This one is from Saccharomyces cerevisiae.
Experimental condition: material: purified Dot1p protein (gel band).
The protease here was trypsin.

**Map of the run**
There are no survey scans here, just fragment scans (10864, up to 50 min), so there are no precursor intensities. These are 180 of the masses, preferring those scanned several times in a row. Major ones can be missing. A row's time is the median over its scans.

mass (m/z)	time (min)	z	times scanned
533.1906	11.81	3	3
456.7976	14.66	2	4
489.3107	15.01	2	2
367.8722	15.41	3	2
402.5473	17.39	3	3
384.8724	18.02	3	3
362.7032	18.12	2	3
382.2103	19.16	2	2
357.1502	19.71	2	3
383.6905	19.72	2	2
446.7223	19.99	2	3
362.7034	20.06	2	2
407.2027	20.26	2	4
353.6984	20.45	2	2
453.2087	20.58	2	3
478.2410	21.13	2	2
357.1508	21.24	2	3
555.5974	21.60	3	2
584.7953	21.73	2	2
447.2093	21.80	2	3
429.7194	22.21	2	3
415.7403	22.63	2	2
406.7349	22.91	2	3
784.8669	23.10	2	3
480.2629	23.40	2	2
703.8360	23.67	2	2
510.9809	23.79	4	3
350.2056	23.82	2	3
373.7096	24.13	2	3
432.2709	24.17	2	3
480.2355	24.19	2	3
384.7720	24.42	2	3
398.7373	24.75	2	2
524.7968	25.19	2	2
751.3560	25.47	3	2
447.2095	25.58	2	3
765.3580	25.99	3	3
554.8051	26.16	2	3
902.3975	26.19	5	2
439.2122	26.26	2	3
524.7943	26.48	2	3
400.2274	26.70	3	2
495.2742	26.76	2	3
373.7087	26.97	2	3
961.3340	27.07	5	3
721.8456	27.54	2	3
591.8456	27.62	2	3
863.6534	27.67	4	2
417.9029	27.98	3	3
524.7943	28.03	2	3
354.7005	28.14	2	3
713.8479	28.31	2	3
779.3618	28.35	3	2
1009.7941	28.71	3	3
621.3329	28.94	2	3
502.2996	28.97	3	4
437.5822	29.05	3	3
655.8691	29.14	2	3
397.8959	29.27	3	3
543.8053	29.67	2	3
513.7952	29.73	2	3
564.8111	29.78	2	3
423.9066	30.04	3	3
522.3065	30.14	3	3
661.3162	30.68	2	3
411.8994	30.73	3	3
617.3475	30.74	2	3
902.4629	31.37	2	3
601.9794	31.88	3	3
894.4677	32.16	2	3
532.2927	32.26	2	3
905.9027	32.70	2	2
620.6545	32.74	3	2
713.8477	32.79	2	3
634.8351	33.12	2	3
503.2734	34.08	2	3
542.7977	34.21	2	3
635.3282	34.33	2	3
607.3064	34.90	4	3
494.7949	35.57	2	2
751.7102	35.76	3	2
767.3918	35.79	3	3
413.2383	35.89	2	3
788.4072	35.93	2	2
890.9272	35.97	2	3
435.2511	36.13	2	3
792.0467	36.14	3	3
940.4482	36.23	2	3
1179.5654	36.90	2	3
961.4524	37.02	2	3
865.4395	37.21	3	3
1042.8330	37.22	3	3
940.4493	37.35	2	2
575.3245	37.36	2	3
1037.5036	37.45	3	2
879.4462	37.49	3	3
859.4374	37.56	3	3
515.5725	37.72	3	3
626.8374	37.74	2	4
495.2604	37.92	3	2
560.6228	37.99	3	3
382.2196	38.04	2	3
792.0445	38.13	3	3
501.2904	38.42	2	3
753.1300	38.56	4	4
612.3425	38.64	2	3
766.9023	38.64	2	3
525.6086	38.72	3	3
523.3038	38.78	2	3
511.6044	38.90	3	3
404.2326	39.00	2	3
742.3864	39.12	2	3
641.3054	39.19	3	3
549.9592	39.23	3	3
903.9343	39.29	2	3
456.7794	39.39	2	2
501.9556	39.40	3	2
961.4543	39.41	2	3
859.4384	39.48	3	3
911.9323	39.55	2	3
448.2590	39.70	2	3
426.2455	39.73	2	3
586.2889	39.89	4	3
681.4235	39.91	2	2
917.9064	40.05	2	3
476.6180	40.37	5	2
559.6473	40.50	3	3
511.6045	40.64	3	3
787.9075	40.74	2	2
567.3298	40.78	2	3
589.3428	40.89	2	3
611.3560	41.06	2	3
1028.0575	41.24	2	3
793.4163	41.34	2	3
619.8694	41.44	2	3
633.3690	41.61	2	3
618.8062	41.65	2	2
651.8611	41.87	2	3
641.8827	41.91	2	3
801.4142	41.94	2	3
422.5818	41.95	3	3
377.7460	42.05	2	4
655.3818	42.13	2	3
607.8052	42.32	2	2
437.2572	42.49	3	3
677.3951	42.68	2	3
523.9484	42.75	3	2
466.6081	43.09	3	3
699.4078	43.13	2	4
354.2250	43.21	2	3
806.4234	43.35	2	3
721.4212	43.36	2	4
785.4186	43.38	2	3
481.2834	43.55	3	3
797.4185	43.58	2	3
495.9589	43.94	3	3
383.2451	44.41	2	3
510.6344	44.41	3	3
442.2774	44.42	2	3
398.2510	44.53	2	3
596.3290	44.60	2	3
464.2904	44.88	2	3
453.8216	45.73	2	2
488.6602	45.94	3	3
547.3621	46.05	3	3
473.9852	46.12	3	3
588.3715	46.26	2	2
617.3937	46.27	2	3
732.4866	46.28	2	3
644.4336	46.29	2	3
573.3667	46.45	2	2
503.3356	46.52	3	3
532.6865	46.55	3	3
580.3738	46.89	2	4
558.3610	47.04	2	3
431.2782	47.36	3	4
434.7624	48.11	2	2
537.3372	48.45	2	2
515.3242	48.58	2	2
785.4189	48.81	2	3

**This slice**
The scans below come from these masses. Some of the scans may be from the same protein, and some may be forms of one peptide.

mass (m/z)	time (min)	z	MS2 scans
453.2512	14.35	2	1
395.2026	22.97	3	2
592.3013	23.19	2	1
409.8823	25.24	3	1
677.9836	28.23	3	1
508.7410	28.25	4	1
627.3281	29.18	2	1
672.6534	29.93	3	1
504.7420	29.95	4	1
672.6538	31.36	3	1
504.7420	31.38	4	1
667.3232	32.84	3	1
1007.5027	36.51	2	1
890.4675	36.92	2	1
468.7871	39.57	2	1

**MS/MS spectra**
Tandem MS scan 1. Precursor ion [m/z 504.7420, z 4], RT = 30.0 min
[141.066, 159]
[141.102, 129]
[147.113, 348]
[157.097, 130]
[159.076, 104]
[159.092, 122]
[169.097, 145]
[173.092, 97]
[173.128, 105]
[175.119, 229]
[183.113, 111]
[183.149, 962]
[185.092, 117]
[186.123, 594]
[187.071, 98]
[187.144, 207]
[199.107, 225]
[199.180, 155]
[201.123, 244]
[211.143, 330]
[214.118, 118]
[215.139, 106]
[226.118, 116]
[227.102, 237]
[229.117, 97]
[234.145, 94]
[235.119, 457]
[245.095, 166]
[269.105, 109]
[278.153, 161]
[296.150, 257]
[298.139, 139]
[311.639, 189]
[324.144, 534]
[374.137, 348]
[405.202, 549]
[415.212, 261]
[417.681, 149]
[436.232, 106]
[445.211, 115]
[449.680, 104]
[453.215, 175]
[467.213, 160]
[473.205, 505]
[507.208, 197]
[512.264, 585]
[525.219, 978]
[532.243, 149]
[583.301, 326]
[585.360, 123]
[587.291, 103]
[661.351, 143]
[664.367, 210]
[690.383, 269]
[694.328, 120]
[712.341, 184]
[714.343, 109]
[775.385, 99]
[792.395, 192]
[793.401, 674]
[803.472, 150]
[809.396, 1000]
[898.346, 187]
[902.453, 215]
Candidate sequences:
1. HWSNPM(+15.99)EVPLPEAPHMK 0.99
Peak labels: y1 (147.113) | W immonium (159.092) | y2 (278.153) | a2 (296.150) | int(PEA) (298.139) | b5 2+ (311.639) | b2 (324.144) | int(PM(+15.99)E) (374.137) | y7 2+ (405.202) | y3 (415.212) | b7 2+ (449.680) | int(PM(+15.99)EV) (473.205) | b4-H2O (507.208) | y4 (512.264) | b4 (525.219) | y5 (583.301) | y6-H2O (694.328) | y6 (712.341) | y7 (809.396) | b7 (898.346)

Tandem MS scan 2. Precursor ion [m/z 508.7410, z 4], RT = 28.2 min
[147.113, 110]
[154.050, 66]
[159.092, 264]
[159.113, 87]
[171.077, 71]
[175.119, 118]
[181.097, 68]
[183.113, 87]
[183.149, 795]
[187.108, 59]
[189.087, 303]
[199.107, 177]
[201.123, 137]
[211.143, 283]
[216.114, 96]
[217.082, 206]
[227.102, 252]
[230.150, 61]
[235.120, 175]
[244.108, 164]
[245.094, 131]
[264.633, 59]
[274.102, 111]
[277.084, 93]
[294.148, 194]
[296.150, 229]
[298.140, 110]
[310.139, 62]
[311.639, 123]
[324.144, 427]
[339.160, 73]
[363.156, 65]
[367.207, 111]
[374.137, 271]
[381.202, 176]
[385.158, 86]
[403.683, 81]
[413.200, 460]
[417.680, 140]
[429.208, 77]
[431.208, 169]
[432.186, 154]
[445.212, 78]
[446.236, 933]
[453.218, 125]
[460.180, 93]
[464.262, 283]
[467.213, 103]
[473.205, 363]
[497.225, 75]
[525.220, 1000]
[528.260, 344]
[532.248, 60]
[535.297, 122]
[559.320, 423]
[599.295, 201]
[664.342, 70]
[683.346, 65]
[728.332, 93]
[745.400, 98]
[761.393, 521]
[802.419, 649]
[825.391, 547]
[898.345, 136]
Compared with scan 1, this peptide measures about 16.00 Da heavier. Shared peaks include scan 1's b2, b4, b5 2+, b7 and y1. Moved by the same mass: scan 1's y2 to 294.148, y3 to 431.208, y4 to 528.260, y5 to 599.295, y6 to 728.332.
Candidate sequences:
1. HWSNPM(+15.99)EVPLPEAPHM(+15.99)K 0.99
Peak labels: y1 (147.113) | W immonium (159.092) | y2-CH4SO (230.150) | y4 2+ (264.633) | y2 (294.148) | a2 (296.150) | int(PEA) (298.140) | b5 2+ (311.639) | b2 (324.144) | y3-CH4SO (367.207) | int(PM(+15.99)E) (374.137) | y7-CH4SO 2+ (381.202) | b6 2+ (385.158) | y7 2+ (413.200) | y3 (431.208) | y4-CH4SO (464.262) | int(PM(+15.99)EV) (473.205) | a4 (497.225) | b4 (525.220) | y4 (528.260) | int(PEAPH) (532.248) | y5-CH4SO (535.297) | y5 (599.295) | y6-CH4SO (664.342) | int(PM(+15.99)EVPL) (683.346) | y6 (728.332) | y7-CH4SO (761.393) | y7 (825.391) | b7 (898.345)

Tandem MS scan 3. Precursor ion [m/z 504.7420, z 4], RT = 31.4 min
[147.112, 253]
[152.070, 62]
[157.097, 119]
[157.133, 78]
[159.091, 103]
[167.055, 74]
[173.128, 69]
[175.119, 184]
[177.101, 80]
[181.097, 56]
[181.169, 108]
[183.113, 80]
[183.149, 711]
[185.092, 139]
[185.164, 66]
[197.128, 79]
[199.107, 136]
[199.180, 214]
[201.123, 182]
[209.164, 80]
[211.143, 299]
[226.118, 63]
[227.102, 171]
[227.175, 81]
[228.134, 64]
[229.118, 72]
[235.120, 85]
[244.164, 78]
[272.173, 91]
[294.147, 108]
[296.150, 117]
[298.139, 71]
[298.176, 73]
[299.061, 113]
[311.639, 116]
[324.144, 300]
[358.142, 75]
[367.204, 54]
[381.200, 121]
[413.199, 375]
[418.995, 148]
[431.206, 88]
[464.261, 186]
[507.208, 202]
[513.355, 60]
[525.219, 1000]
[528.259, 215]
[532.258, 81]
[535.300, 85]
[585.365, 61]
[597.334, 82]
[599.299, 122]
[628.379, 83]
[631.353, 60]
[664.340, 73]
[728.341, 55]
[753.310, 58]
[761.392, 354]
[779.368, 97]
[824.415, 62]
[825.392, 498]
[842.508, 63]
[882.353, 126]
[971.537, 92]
The same precursor as scan 1. A modification may sit on another residue here, which would move the fragments between the two sites. The peaks in common include that scan's b2, b4, b5 2+ and y1.
Candidate sequences:
1. HWSNPMEVPLPEAPHM(+15.99)K 0.99
Peak labels: y1 (147.112) | W immonium (159.091) | y2 (294.147) | a2 (296.150) | int(PEA) (298.139) | b5 2+ (311.639) | b2 (324.144) | int(PME) (358.142) | y7-CH4SO 2+ (381.200) | y7 2+ (413.199) | y3 (431.206) | y4-CH4SO (464.261) | b4-H2O (507.208) | b4 (525.219) | y4 (528.259) | y5-CH4SO (535.300) | y5 (599.299) | y6-CH4SO (664.340) | y6 (728.341) | b6 (753.310) | y7-CH4SO (761.392) | y7 (825.392) | b7 (882.353)

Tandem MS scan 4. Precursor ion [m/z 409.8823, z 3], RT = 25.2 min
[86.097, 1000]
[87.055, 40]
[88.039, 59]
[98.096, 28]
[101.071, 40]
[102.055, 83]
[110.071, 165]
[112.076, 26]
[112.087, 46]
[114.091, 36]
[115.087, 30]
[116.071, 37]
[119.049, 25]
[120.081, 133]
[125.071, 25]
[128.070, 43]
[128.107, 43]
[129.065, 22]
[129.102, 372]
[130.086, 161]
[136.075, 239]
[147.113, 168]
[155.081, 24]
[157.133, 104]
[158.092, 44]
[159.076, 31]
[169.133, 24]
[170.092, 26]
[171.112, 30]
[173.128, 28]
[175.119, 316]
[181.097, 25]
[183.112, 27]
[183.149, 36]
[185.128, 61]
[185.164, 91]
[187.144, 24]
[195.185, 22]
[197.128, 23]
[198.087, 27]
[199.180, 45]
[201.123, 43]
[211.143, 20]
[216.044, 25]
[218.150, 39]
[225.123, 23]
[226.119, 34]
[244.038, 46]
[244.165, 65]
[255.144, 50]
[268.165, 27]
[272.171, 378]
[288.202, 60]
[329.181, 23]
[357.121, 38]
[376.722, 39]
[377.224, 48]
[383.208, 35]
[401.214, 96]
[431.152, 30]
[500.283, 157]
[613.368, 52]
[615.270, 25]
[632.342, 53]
Candidate sequences:
1. IASGNGDLVEPR 0.99
Peak labels: L/I immonium (86.097) | N immonium (87.055) | D immonium (88.039) | E immonium (102.055) | R-NH3 immonium (112.087) | a2 (157.133) | y1-NH3 (158.092) | int(AS) (159.076) | y1 (175.119) | b2 (185.128) | a3 (244.165) | y2-NH3 (255.144) | y2 (272.171) | b4 (329.181) | y3-H2O (383.208) | y3 (401.214) | y4 (500.283) | y5 (613.368) | b7 (615.270)

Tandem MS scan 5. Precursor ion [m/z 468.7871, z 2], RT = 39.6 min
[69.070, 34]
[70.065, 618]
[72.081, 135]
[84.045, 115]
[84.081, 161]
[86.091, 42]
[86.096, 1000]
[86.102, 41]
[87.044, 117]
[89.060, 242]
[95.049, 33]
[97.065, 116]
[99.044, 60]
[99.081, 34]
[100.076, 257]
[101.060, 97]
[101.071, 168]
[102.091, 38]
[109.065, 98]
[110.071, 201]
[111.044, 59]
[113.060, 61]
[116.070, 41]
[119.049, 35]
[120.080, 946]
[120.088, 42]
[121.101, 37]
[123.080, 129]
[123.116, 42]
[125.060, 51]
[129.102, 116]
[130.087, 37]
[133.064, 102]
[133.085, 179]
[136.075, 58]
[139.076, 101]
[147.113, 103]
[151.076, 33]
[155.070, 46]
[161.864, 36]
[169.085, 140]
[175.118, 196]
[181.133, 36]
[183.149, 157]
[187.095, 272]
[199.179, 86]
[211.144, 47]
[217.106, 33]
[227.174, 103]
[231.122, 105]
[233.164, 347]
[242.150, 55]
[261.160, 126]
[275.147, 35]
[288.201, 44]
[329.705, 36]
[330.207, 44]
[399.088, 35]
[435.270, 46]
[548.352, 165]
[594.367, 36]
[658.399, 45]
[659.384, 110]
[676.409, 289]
Candidate sequences:
1. FLQLFLR 0.85
Peak labels: Q-NH3 immonium (84.045) | L/I immonium (86.096) | Q immonium (101.071) | F immonium (120.080) | y1 (175.118) | a2 (233.164) | b2 (261.160) | y2 (288.201) | y3 (435.270) | y4 (548.352) | y5-NH3 (659.384) | y5 (676.409)

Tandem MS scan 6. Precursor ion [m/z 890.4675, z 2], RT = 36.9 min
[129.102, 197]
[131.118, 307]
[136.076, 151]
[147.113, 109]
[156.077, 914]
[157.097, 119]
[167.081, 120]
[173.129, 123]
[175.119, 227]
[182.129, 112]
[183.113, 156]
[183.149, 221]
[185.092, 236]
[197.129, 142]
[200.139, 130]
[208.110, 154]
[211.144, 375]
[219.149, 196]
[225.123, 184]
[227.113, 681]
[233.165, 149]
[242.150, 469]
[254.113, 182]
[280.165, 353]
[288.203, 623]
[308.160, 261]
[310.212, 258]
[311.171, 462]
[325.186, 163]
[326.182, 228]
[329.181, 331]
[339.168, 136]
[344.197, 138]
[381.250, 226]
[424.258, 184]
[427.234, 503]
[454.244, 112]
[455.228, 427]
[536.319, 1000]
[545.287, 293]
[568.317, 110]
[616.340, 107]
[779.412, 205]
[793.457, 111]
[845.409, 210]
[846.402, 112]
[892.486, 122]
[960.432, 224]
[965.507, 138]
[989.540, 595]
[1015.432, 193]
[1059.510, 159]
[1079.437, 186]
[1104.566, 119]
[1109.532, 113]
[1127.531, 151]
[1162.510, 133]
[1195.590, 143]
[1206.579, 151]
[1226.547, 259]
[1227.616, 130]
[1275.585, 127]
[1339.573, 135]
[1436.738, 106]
Candidate sequences:
1. QPVFLTEGDGTVPLVAH 0.99
Peak labels: y1 (156.077) | b2-H2O (208.110) | y2 (227.113) | b3-NH3 (308.160) | int(VPL) (310.212) | b3 (325.186) | y3 (326.182) | int(PVF) (344.197) | int(PLVA) (381.250) | b4-H2O (454.244) | b4-NH3 (455.228) | y5 (536.319) | b5-NH3 (568.317) | y8 (793.457) | y10 (965.507) | b11-H2O (1127.531) | y12 (1195.590) | b14-H2O (1436.738)

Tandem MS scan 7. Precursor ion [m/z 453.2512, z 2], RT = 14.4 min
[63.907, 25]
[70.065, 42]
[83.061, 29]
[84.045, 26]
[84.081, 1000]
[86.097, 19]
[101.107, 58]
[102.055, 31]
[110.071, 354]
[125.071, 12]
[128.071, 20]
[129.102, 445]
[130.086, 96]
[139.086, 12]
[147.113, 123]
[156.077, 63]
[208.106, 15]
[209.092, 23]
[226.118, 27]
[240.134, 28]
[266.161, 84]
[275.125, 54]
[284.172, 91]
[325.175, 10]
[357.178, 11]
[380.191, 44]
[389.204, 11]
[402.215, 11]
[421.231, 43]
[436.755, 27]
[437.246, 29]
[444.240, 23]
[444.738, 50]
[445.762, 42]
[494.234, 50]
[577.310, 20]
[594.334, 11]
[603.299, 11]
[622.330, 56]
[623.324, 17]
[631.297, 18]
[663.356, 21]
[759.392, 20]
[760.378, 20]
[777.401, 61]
Candidate sequences:
1. KNELHHK 0.99
Peak labels: E-H2O immonium (84.045) | K-NH3 immonium (84.081) | L/I immonium (86.097) | a1 (101.107) | E immonium (102.055) | H immonium (110.071) | y1-H2O (129.102) | y1-NH3 (130.086) | y1 (147.113) | b2-NH3 (226.118) | y2-H2O (266.161) | y2 (284.172) | int(NEL) (357.178) | int(ELH) (380.191) | y6 2+ (389.204) | y3 (421.231) | precursor-H2O 2+ (444.240) | precursor-NH3 2+ (444.738) | int(NELH) (494.234) | a5 (594.334) | b5 (622.330) | y5 (663.356) | b6 (759.392) | y6-NH3 (760.378) | y6 (777.401)

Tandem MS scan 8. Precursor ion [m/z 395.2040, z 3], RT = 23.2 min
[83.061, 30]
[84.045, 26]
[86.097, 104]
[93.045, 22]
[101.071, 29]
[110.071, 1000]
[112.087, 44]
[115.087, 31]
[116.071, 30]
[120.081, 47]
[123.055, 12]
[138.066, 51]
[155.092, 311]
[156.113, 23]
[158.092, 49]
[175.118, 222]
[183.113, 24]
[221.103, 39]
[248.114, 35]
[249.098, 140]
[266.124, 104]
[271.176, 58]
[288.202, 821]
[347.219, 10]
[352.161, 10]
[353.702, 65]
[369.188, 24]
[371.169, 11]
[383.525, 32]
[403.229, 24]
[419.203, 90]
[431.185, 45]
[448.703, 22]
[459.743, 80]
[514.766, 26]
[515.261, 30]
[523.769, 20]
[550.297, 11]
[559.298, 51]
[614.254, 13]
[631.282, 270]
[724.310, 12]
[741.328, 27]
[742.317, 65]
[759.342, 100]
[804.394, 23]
Candidate sequences:
1. HQPDRFDIR 0.99
Peak labels: Q-NH3 immonium (84.045) | L/I immonium (86.097) | Q immonium (101.071) | H immonium (110.071) | R-NH3 immonium (112.087) | F immonium (120.081) | y1-NH3 (158.092) | y1 (175.118) | b2-H2O (248.114) | b2-NH3 (249.098) | b2 (266.124) | y2-NH3 (271.176) | y2 (288.202) | y5 2+ (353.702) | int(PDR) (369.188) | y3 (403.229) | int(DRF) (419.203) | b7 2+ (448.703) | y7 2+ (459.743) | y8-H2O 2+ (514.766) | y8-NH3 2+ (515.261) | y8 2+ (523.769) | y4 (550.297) | int(PDRFD) (631.282) | y6-NH3 (804.394)

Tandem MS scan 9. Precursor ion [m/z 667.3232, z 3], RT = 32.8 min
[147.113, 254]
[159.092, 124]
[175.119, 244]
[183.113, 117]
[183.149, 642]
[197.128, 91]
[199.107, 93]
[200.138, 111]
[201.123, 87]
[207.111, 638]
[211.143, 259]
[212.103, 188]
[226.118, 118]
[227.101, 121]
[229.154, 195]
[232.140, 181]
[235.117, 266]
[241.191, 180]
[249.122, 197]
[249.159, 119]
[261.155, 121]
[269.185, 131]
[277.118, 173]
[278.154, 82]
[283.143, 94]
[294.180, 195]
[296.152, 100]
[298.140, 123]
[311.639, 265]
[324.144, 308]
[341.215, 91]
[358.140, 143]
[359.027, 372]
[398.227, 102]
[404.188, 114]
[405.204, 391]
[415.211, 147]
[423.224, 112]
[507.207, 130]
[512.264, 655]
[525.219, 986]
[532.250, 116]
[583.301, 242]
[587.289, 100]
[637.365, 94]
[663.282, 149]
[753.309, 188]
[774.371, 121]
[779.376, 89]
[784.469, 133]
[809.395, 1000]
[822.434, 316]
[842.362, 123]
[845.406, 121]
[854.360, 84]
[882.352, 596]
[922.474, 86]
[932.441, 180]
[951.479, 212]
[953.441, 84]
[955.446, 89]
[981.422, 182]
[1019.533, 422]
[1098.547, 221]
Relative to scan 1, the neutral mass is about 15.99 Da lighter. The peaks in common include scan 1's b5 2+, y1, y2, y3, y4, y5, y7 and y7 2+. Shifted by that mass: that scan's b7 to 882.352.
Candidate sequences:
1. HWSNPMEVPLPEAPHMK 0.99
Peak labels: y1 (147.113) | W immonium (159.092) | int(PL-CO) (183.149) | int(VP) (197.128) | int(PE-CO) (199.107) | int(PL) (211.143) | int(NP) (212.103) | int(PE) (227.101) | int(PH) (235.117) | y2 (278.154) | a2 (296.152) | int(PEA) (298.140) | b5 2+ (311.639) | b2 (324.144) | int(PME) (358.140) | y7 2+ (405.204) | y3 (415.211) | b4-H2O (507.207) | y4 (512.264) | b4 (525.219) | int(PEAPH) (532.250) | y5 (583.301) | b6 (753.309) | y7 (809.395) | a7 (854.360) | b7 (882.352) | y8 (922.474) | b8 (981.422) | y9 (1019.533)

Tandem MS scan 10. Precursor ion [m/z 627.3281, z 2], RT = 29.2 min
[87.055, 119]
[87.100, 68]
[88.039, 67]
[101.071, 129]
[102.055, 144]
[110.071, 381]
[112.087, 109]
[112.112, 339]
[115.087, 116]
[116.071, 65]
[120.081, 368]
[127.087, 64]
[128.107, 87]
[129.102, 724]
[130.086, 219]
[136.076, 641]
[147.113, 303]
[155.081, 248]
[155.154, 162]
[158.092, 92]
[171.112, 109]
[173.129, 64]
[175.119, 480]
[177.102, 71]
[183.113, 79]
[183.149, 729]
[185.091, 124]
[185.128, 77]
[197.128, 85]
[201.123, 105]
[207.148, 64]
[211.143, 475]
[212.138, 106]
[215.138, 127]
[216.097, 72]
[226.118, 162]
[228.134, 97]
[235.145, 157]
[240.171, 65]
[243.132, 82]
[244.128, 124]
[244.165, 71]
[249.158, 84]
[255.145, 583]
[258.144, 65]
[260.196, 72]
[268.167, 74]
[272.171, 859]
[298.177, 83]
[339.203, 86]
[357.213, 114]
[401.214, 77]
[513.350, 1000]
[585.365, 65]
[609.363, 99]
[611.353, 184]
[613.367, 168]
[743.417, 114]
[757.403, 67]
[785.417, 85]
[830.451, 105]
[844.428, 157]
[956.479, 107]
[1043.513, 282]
Compared with scan 4, the neutral mass is about 26.02 Da heavier. Recurring here: scan 4's y1, y2, y3 and y5. Moved by the same mass: scan 4's b2 to 211.143.
Candidate sequences:
1. (+26.02)-IASGNGDLVEPR 0.85
Peak labels: N immonium (87.055) | D immonium (88.039) | E immonium (102.055) | R-NH3 immonium (112.087) | a1 (112.112) | y1-NH3 (158.092) | y1 (175.119) | a2 (183.149) | b2 (211.143) | int(ASG) (216.097) | y2-NH3 (255.145) | y2 (272.171) | b3 (298.177) | y3 (401.214) | y5 (613.367) | y7 (785.417) | y9 (956.479) | y10 (1043.513)

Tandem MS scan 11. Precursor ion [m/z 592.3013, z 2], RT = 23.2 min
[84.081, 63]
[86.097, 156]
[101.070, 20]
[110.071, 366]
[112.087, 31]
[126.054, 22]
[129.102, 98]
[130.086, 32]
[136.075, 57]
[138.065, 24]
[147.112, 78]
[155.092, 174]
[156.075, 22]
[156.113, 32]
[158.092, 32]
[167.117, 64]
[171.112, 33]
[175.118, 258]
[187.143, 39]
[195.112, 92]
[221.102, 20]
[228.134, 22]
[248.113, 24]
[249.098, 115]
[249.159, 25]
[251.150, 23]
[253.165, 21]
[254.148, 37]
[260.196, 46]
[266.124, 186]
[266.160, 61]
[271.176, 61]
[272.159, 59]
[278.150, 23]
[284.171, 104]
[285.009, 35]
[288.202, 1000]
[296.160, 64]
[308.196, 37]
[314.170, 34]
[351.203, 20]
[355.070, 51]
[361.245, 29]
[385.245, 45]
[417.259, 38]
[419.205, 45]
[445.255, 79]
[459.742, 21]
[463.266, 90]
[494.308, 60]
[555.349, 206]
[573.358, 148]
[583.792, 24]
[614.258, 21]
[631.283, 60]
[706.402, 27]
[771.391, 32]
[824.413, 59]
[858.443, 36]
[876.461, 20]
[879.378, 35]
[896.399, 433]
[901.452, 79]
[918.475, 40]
Same neutral mass as scan 8, in a different charge state and at about the same time. The peaks in common include scan 8's b2, y1, y2 and y7 2+.
Candidate sequences:
1. HQPDRFDIR 0.98
Peak labels: L/I immonium (86.097) | Q immonium (101.070) | H immonium (110.071) | R-NH3 immonium (112.087) | y1-NH3 (158.092) | y1 (175.118) | b2-H2O (248.113) | b2-NH3 (249.098) | b2 (266.124) | y2-NH3 (271.176) | y2 (288.202) | int(DRF) (419.205) | y7 2+ (459.742) | precursor-NH3 2+ (583.792) | int(PDRFD) (631.283) | y5 (706.402) | b7-NH3 (879.378) | b7 (896.399) | y7-NH3 (901.452) | y7 (918.475)

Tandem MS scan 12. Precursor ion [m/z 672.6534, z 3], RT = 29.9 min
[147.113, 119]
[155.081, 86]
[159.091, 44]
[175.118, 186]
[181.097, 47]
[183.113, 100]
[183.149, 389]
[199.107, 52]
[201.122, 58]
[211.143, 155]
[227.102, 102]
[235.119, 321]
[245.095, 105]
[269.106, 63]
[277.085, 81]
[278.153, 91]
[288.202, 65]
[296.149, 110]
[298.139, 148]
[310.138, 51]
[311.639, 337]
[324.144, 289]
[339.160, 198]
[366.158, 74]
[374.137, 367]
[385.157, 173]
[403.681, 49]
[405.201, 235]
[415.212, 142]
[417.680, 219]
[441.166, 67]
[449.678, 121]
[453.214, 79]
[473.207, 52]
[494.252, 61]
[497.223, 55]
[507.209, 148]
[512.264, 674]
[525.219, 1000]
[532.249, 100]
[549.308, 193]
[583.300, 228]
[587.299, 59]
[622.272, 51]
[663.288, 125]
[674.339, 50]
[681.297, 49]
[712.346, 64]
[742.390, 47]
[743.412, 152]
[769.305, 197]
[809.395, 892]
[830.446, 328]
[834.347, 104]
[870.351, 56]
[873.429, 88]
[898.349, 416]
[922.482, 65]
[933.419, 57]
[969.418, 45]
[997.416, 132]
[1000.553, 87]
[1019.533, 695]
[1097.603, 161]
The same neutral mass as scan 1, in a different charge state and at about the same time. Recurring here: scan 1's y1, y2, y3, y4, y5, y6, y7 and y7 2+.
Candidate sequences:
1. HWSNPM(+15.99)EVPLPEAPHMK 0.99
Peak labels: y1 (147.113) | W immonium (159.091) | int(PL-CO) (183.149) | int(PE-CO) (199.107) | int(PL) (211.143) | int(PE) (227.102) | int(PH) (235.119) | int(PM(+15.99)) (245.095) | int(HM) (269.106) | int(M(+15.99)E) (277.085) | y2 (278.153) | a2 (296.149) | int(PEA) (298.139) | b5 2+ (311.639) | b2 (324.144) | int(PHM) (366.158) | int(PM(+15.99)E) (374.137) | b6 2+ (385.157) | y7 2+ (405.201) | y3 (415.212) | b7-NH3 2+ (441.166) | b7 2+ (449.678) | int(PM(+15.99)EV) (473.207) | y4-H2O (494.252) | a4 (497.223) | b4-H2O (507.209) | y4 (512.264) | b4 (525.219) | int(PEAPH) (532.249) | y5 (583.300) | b5 (622.272) | int(PEAPHM) (663.288) | y6 (712.346) | b6 (769.305) | y7 (809.395) | b7-CH4SO (834.347) | a7 (870.351) | b7 (898.349) | y8 (922.482) | b8-CH4SO (933.419) | a8 (969.418) | b8 (997.416) | y9 (1019.533)

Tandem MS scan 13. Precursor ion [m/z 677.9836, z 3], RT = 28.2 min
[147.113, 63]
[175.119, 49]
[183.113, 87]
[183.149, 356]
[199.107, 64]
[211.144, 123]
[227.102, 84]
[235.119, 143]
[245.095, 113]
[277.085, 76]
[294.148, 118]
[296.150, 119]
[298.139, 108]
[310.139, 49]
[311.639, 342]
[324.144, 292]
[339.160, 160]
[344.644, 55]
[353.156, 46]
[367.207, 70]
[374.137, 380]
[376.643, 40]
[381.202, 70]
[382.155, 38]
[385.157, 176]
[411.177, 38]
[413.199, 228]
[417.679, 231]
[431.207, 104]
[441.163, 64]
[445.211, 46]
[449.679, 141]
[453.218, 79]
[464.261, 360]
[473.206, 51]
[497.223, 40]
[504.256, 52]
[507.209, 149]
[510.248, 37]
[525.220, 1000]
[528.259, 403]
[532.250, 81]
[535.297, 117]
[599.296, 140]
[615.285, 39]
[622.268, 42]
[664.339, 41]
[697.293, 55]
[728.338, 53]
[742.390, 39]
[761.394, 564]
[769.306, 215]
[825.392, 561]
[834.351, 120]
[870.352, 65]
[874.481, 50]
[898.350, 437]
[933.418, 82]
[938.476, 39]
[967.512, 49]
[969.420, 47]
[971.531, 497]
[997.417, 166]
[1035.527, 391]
Same neutral mass as scan 2, in a different charge state and at about the same time. The peaks in common include that scan's y1, y2, y3, y4, y5, y6, y7 and y7 2+.
Candidate sequences:
1. HWSNPM(+15.99)EVPLPEAPHM(+15.99)K 0.99
Peak labels: y1 (147.113) | int(PL-CO) (183.149) | int(PE-CO) (199.107) | int(PL) (211.144) | int(PE) (227.102) | int(PH) (235.119) | int(PM(+15.99)) (245.095) | int(M(+15.99)E) (277.085) | y2 (294.148) | a2 (296.150) | int(PEA) (298.139) | b5 2+ (311.639) | b2 (324.144) | y3-CH4SO (367.207) | int(PM(+15.99)E) (374.137) | b6-NH3 2+ (376.643) | y7-CH4SO 2+ (381.202) | int(PHM(+15.99)) (382.155) | b6 2+ (385.157) | b3 (411.177) | y7 2+ (413.199) | y3 (431.207) | b7-NH3 2+ (441.163) | b7 2+ (449.679) | y4-CH4SO (464.261) | int(PM(+15.99)EV) (473.206) | a4 (497.223) | b4-H2O (507.209) | y4-H2O (510.248) | b4 (525.220) | y4 (528.259) | int(PEAPH) (532.250) | y5-CH4SO (535.297) | y5 (599.296) | b5 (622.268) | y6-CH4SO (664.339) | y6 (728.338) | y7-CH4SO (761.394) | b6 (769.306) | y7 (825.392) | b7-CH4SO (834.351) | a7 (870.352) | y8-CH4SO (874.481) | b7 (898.350) | b8-CH4SO (933.418) | y8 (938.476) | a8 (969.420) | y9-CH4SO (971.531) | b8 (997.417) | y9 (1035.527)

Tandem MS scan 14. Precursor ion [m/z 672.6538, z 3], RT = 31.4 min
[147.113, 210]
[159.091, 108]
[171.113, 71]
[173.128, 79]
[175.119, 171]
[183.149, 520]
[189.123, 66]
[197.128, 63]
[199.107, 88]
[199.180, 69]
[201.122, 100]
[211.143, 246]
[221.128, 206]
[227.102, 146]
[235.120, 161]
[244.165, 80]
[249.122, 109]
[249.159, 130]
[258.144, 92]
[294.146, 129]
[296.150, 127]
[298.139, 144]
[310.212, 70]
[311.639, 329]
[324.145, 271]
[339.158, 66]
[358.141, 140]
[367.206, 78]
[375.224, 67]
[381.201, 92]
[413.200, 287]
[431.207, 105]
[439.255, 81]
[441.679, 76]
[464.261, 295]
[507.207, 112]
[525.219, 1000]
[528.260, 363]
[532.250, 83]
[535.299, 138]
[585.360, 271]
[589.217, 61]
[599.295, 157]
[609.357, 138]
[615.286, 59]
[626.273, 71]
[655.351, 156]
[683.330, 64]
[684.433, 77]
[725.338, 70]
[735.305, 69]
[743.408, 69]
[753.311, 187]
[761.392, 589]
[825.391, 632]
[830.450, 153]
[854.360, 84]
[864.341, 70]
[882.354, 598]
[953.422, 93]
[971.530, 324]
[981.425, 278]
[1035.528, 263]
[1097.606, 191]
Same neutral mass as scan 1, at another charge. A modification may sit on another residue here, which would move the fragments between the two sites. The peaks in common include that scan's b2, b4, b5 2+ and y1.
Candidate sequences:
1. HWSNPMEVPLPEAPHM(+15.99)K 0.99
Peak labels: y1 (147.113) | W immonium (159.091) | int(PL-CO) (183.149) | int(VP) (197.128) | int(PE-CO) (199.107) | int(PL) (211.143) | int(PE) (227.102) | int(PH) (235.120) | y2 (294.146) | a2 (296.150) | int(PEA) (298.139) | int(VPL) (310.212) | b5 2+ (311.639) | b2 (324.145) | int(PME) (358.141) | y3-CH4SO (367.206) | y7-CH4SO 2+ (381.201) | y7 2+ (413.200) | y3 (431.207) | int(EVPL) (439.255) | b7 2+ (441.679) | y4-CH4SO (464.261) | b4-H2O (507.207) | b4 (525.219) | y4 (528.260) | int(PEAPH) (532.250) | y5-CH4SO (535.299) | y5 (599.295) | b6-H2O (735.305) | b6 (753.311) | y7-CH4SO (761.392) | y7 (825.391) | a7 (854.360) | b7-H2O (864.341) | b7 (882.354) | a8 (953.422) | y9-CH4SO (971.530) | b8 (981.425) | y9 (1035.528)

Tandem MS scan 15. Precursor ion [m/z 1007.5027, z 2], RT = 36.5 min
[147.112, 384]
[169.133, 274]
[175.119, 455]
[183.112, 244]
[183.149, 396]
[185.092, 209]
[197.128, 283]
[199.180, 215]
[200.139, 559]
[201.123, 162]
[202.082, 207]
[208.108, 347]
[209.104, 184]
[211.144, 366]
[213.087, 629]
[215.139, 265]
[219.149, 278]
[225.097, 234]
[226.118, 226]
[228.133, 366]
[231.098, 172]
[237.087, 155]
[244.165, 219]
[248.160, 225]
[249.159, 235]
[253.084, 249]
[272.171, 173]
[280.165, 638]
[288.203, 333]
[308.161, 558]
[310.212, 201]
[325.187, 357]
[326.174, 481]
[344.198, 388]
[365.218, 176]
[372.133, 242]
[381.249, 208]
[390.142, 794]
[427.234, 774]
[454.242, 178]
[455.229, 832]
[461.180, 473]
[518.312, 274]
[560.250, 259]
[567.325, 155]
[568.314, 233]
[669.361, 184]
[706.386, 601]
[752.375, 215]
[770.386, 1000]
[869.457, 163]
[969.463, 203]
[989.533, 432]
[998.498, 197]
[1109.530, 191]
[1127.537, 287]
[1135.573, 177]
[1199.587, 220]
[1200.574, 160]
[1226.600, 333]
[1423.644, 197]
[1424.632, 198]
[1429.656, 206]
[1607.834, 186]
Compared with scan 6, the neutral mass is about 234.07 Da heavier. Recurring here: scan 6's b3. Moved by the same mass: scan 6's y1 to 390.142 (y3 here), y2 to 461.180 (y4 here), y3 to 560.250 (y5 here), y5 to 770.386 (y7 here), y10 to 1199.587 (y12 here).
Candidate sequences:
1. QPVFLTEGDGTVPLVAHSM(+15.99) 0.95
2. QPVFLTEGDGTVPLVAH(+15.99)SM 0.05
Peak labels under the best match: b2-H2O (208.108) | b2 (226.118) | y2 (253.084) | b3-NH3 (308.161) | int(VPL) (310.212) | b3 (325.187) | int(PVF) (344.198) | y3-H2O (372.133) | int(PLVA) (381.249) | y3 (390.142) | b4-H2O (454.242) | b4-NH3 (455.229) | y4 (461.180) | y5 (560.250) | b5-H2O (567.325) | b5-NH3 (568.314) | b6-NH3 (669.361) | y7-CH4SO (706.386) | y7-H2O (752.375) | y7 (770.386) | y8 (869.457) | b9-H2O (969.463) | precursor-H2O 2+ (998.498) | b11-H2O (1127.537) | y12-CH4SO (1135.573) | y12 (1199.587) | b12-H2O (1226.600) | y14 (1429.656) | b16-NH3 (1607.834)

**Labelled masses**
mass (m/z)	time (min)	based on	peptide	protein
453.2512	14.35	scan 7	KNELHHK	LRO1
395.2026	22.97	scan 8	HQPDRFDIR	LRO1
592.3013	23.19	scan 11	HQPDRFDIR	LRO1
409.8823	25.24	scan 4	IASGNGDLVEPR	LRO1
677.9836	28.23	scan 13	HWSNPM(+15.99)EVPLPEAPHM(+15.99)K	LRO1
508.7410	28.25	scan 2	HWSNPM(+15.99)EVPLPEAPHM(+15.99)K	LRO1
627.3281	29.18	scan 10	(+26.02)-IASGNGDLVEPR	LRO1
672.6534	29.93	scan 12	HWSNPM(+15.99)EVPLPEAPHMK	LRO1
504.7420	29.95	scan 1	HWSNPM(+15.99)EVPLPEAPHMK	LRO1
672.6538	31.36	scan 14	HWSNPMEVPLPEAPHM(+15.99)K	LRO1
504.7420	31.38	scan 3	HWSNPMEVPLPEAPHM(+15.99)K	LRO1
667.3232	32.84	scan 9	HWSNPMEVPLPEAPHMK	LRO1
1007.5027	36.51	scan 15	QPVFLTEGDGTVPLVAHSM(+15.99) (site uncertain)	LRO1
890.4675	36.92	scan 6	QPVFLTEGDGTVPLVAH	LRO1
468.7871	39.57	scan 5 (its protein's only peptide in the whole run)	FLQLFLR	SAP4 (rests on one peptide)

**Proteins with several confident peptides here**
- Scans 1, 2, 3, 4, 6, 7, 8, 9, 10, 11, 12, 13, 14 and 15: 6 peptides of Phospholipid:diacylglycerol acyltransferase (LRO1, P40345). These scans cover residues 500-523, 559-577, 602-610 and 634-645 of its 661 residues.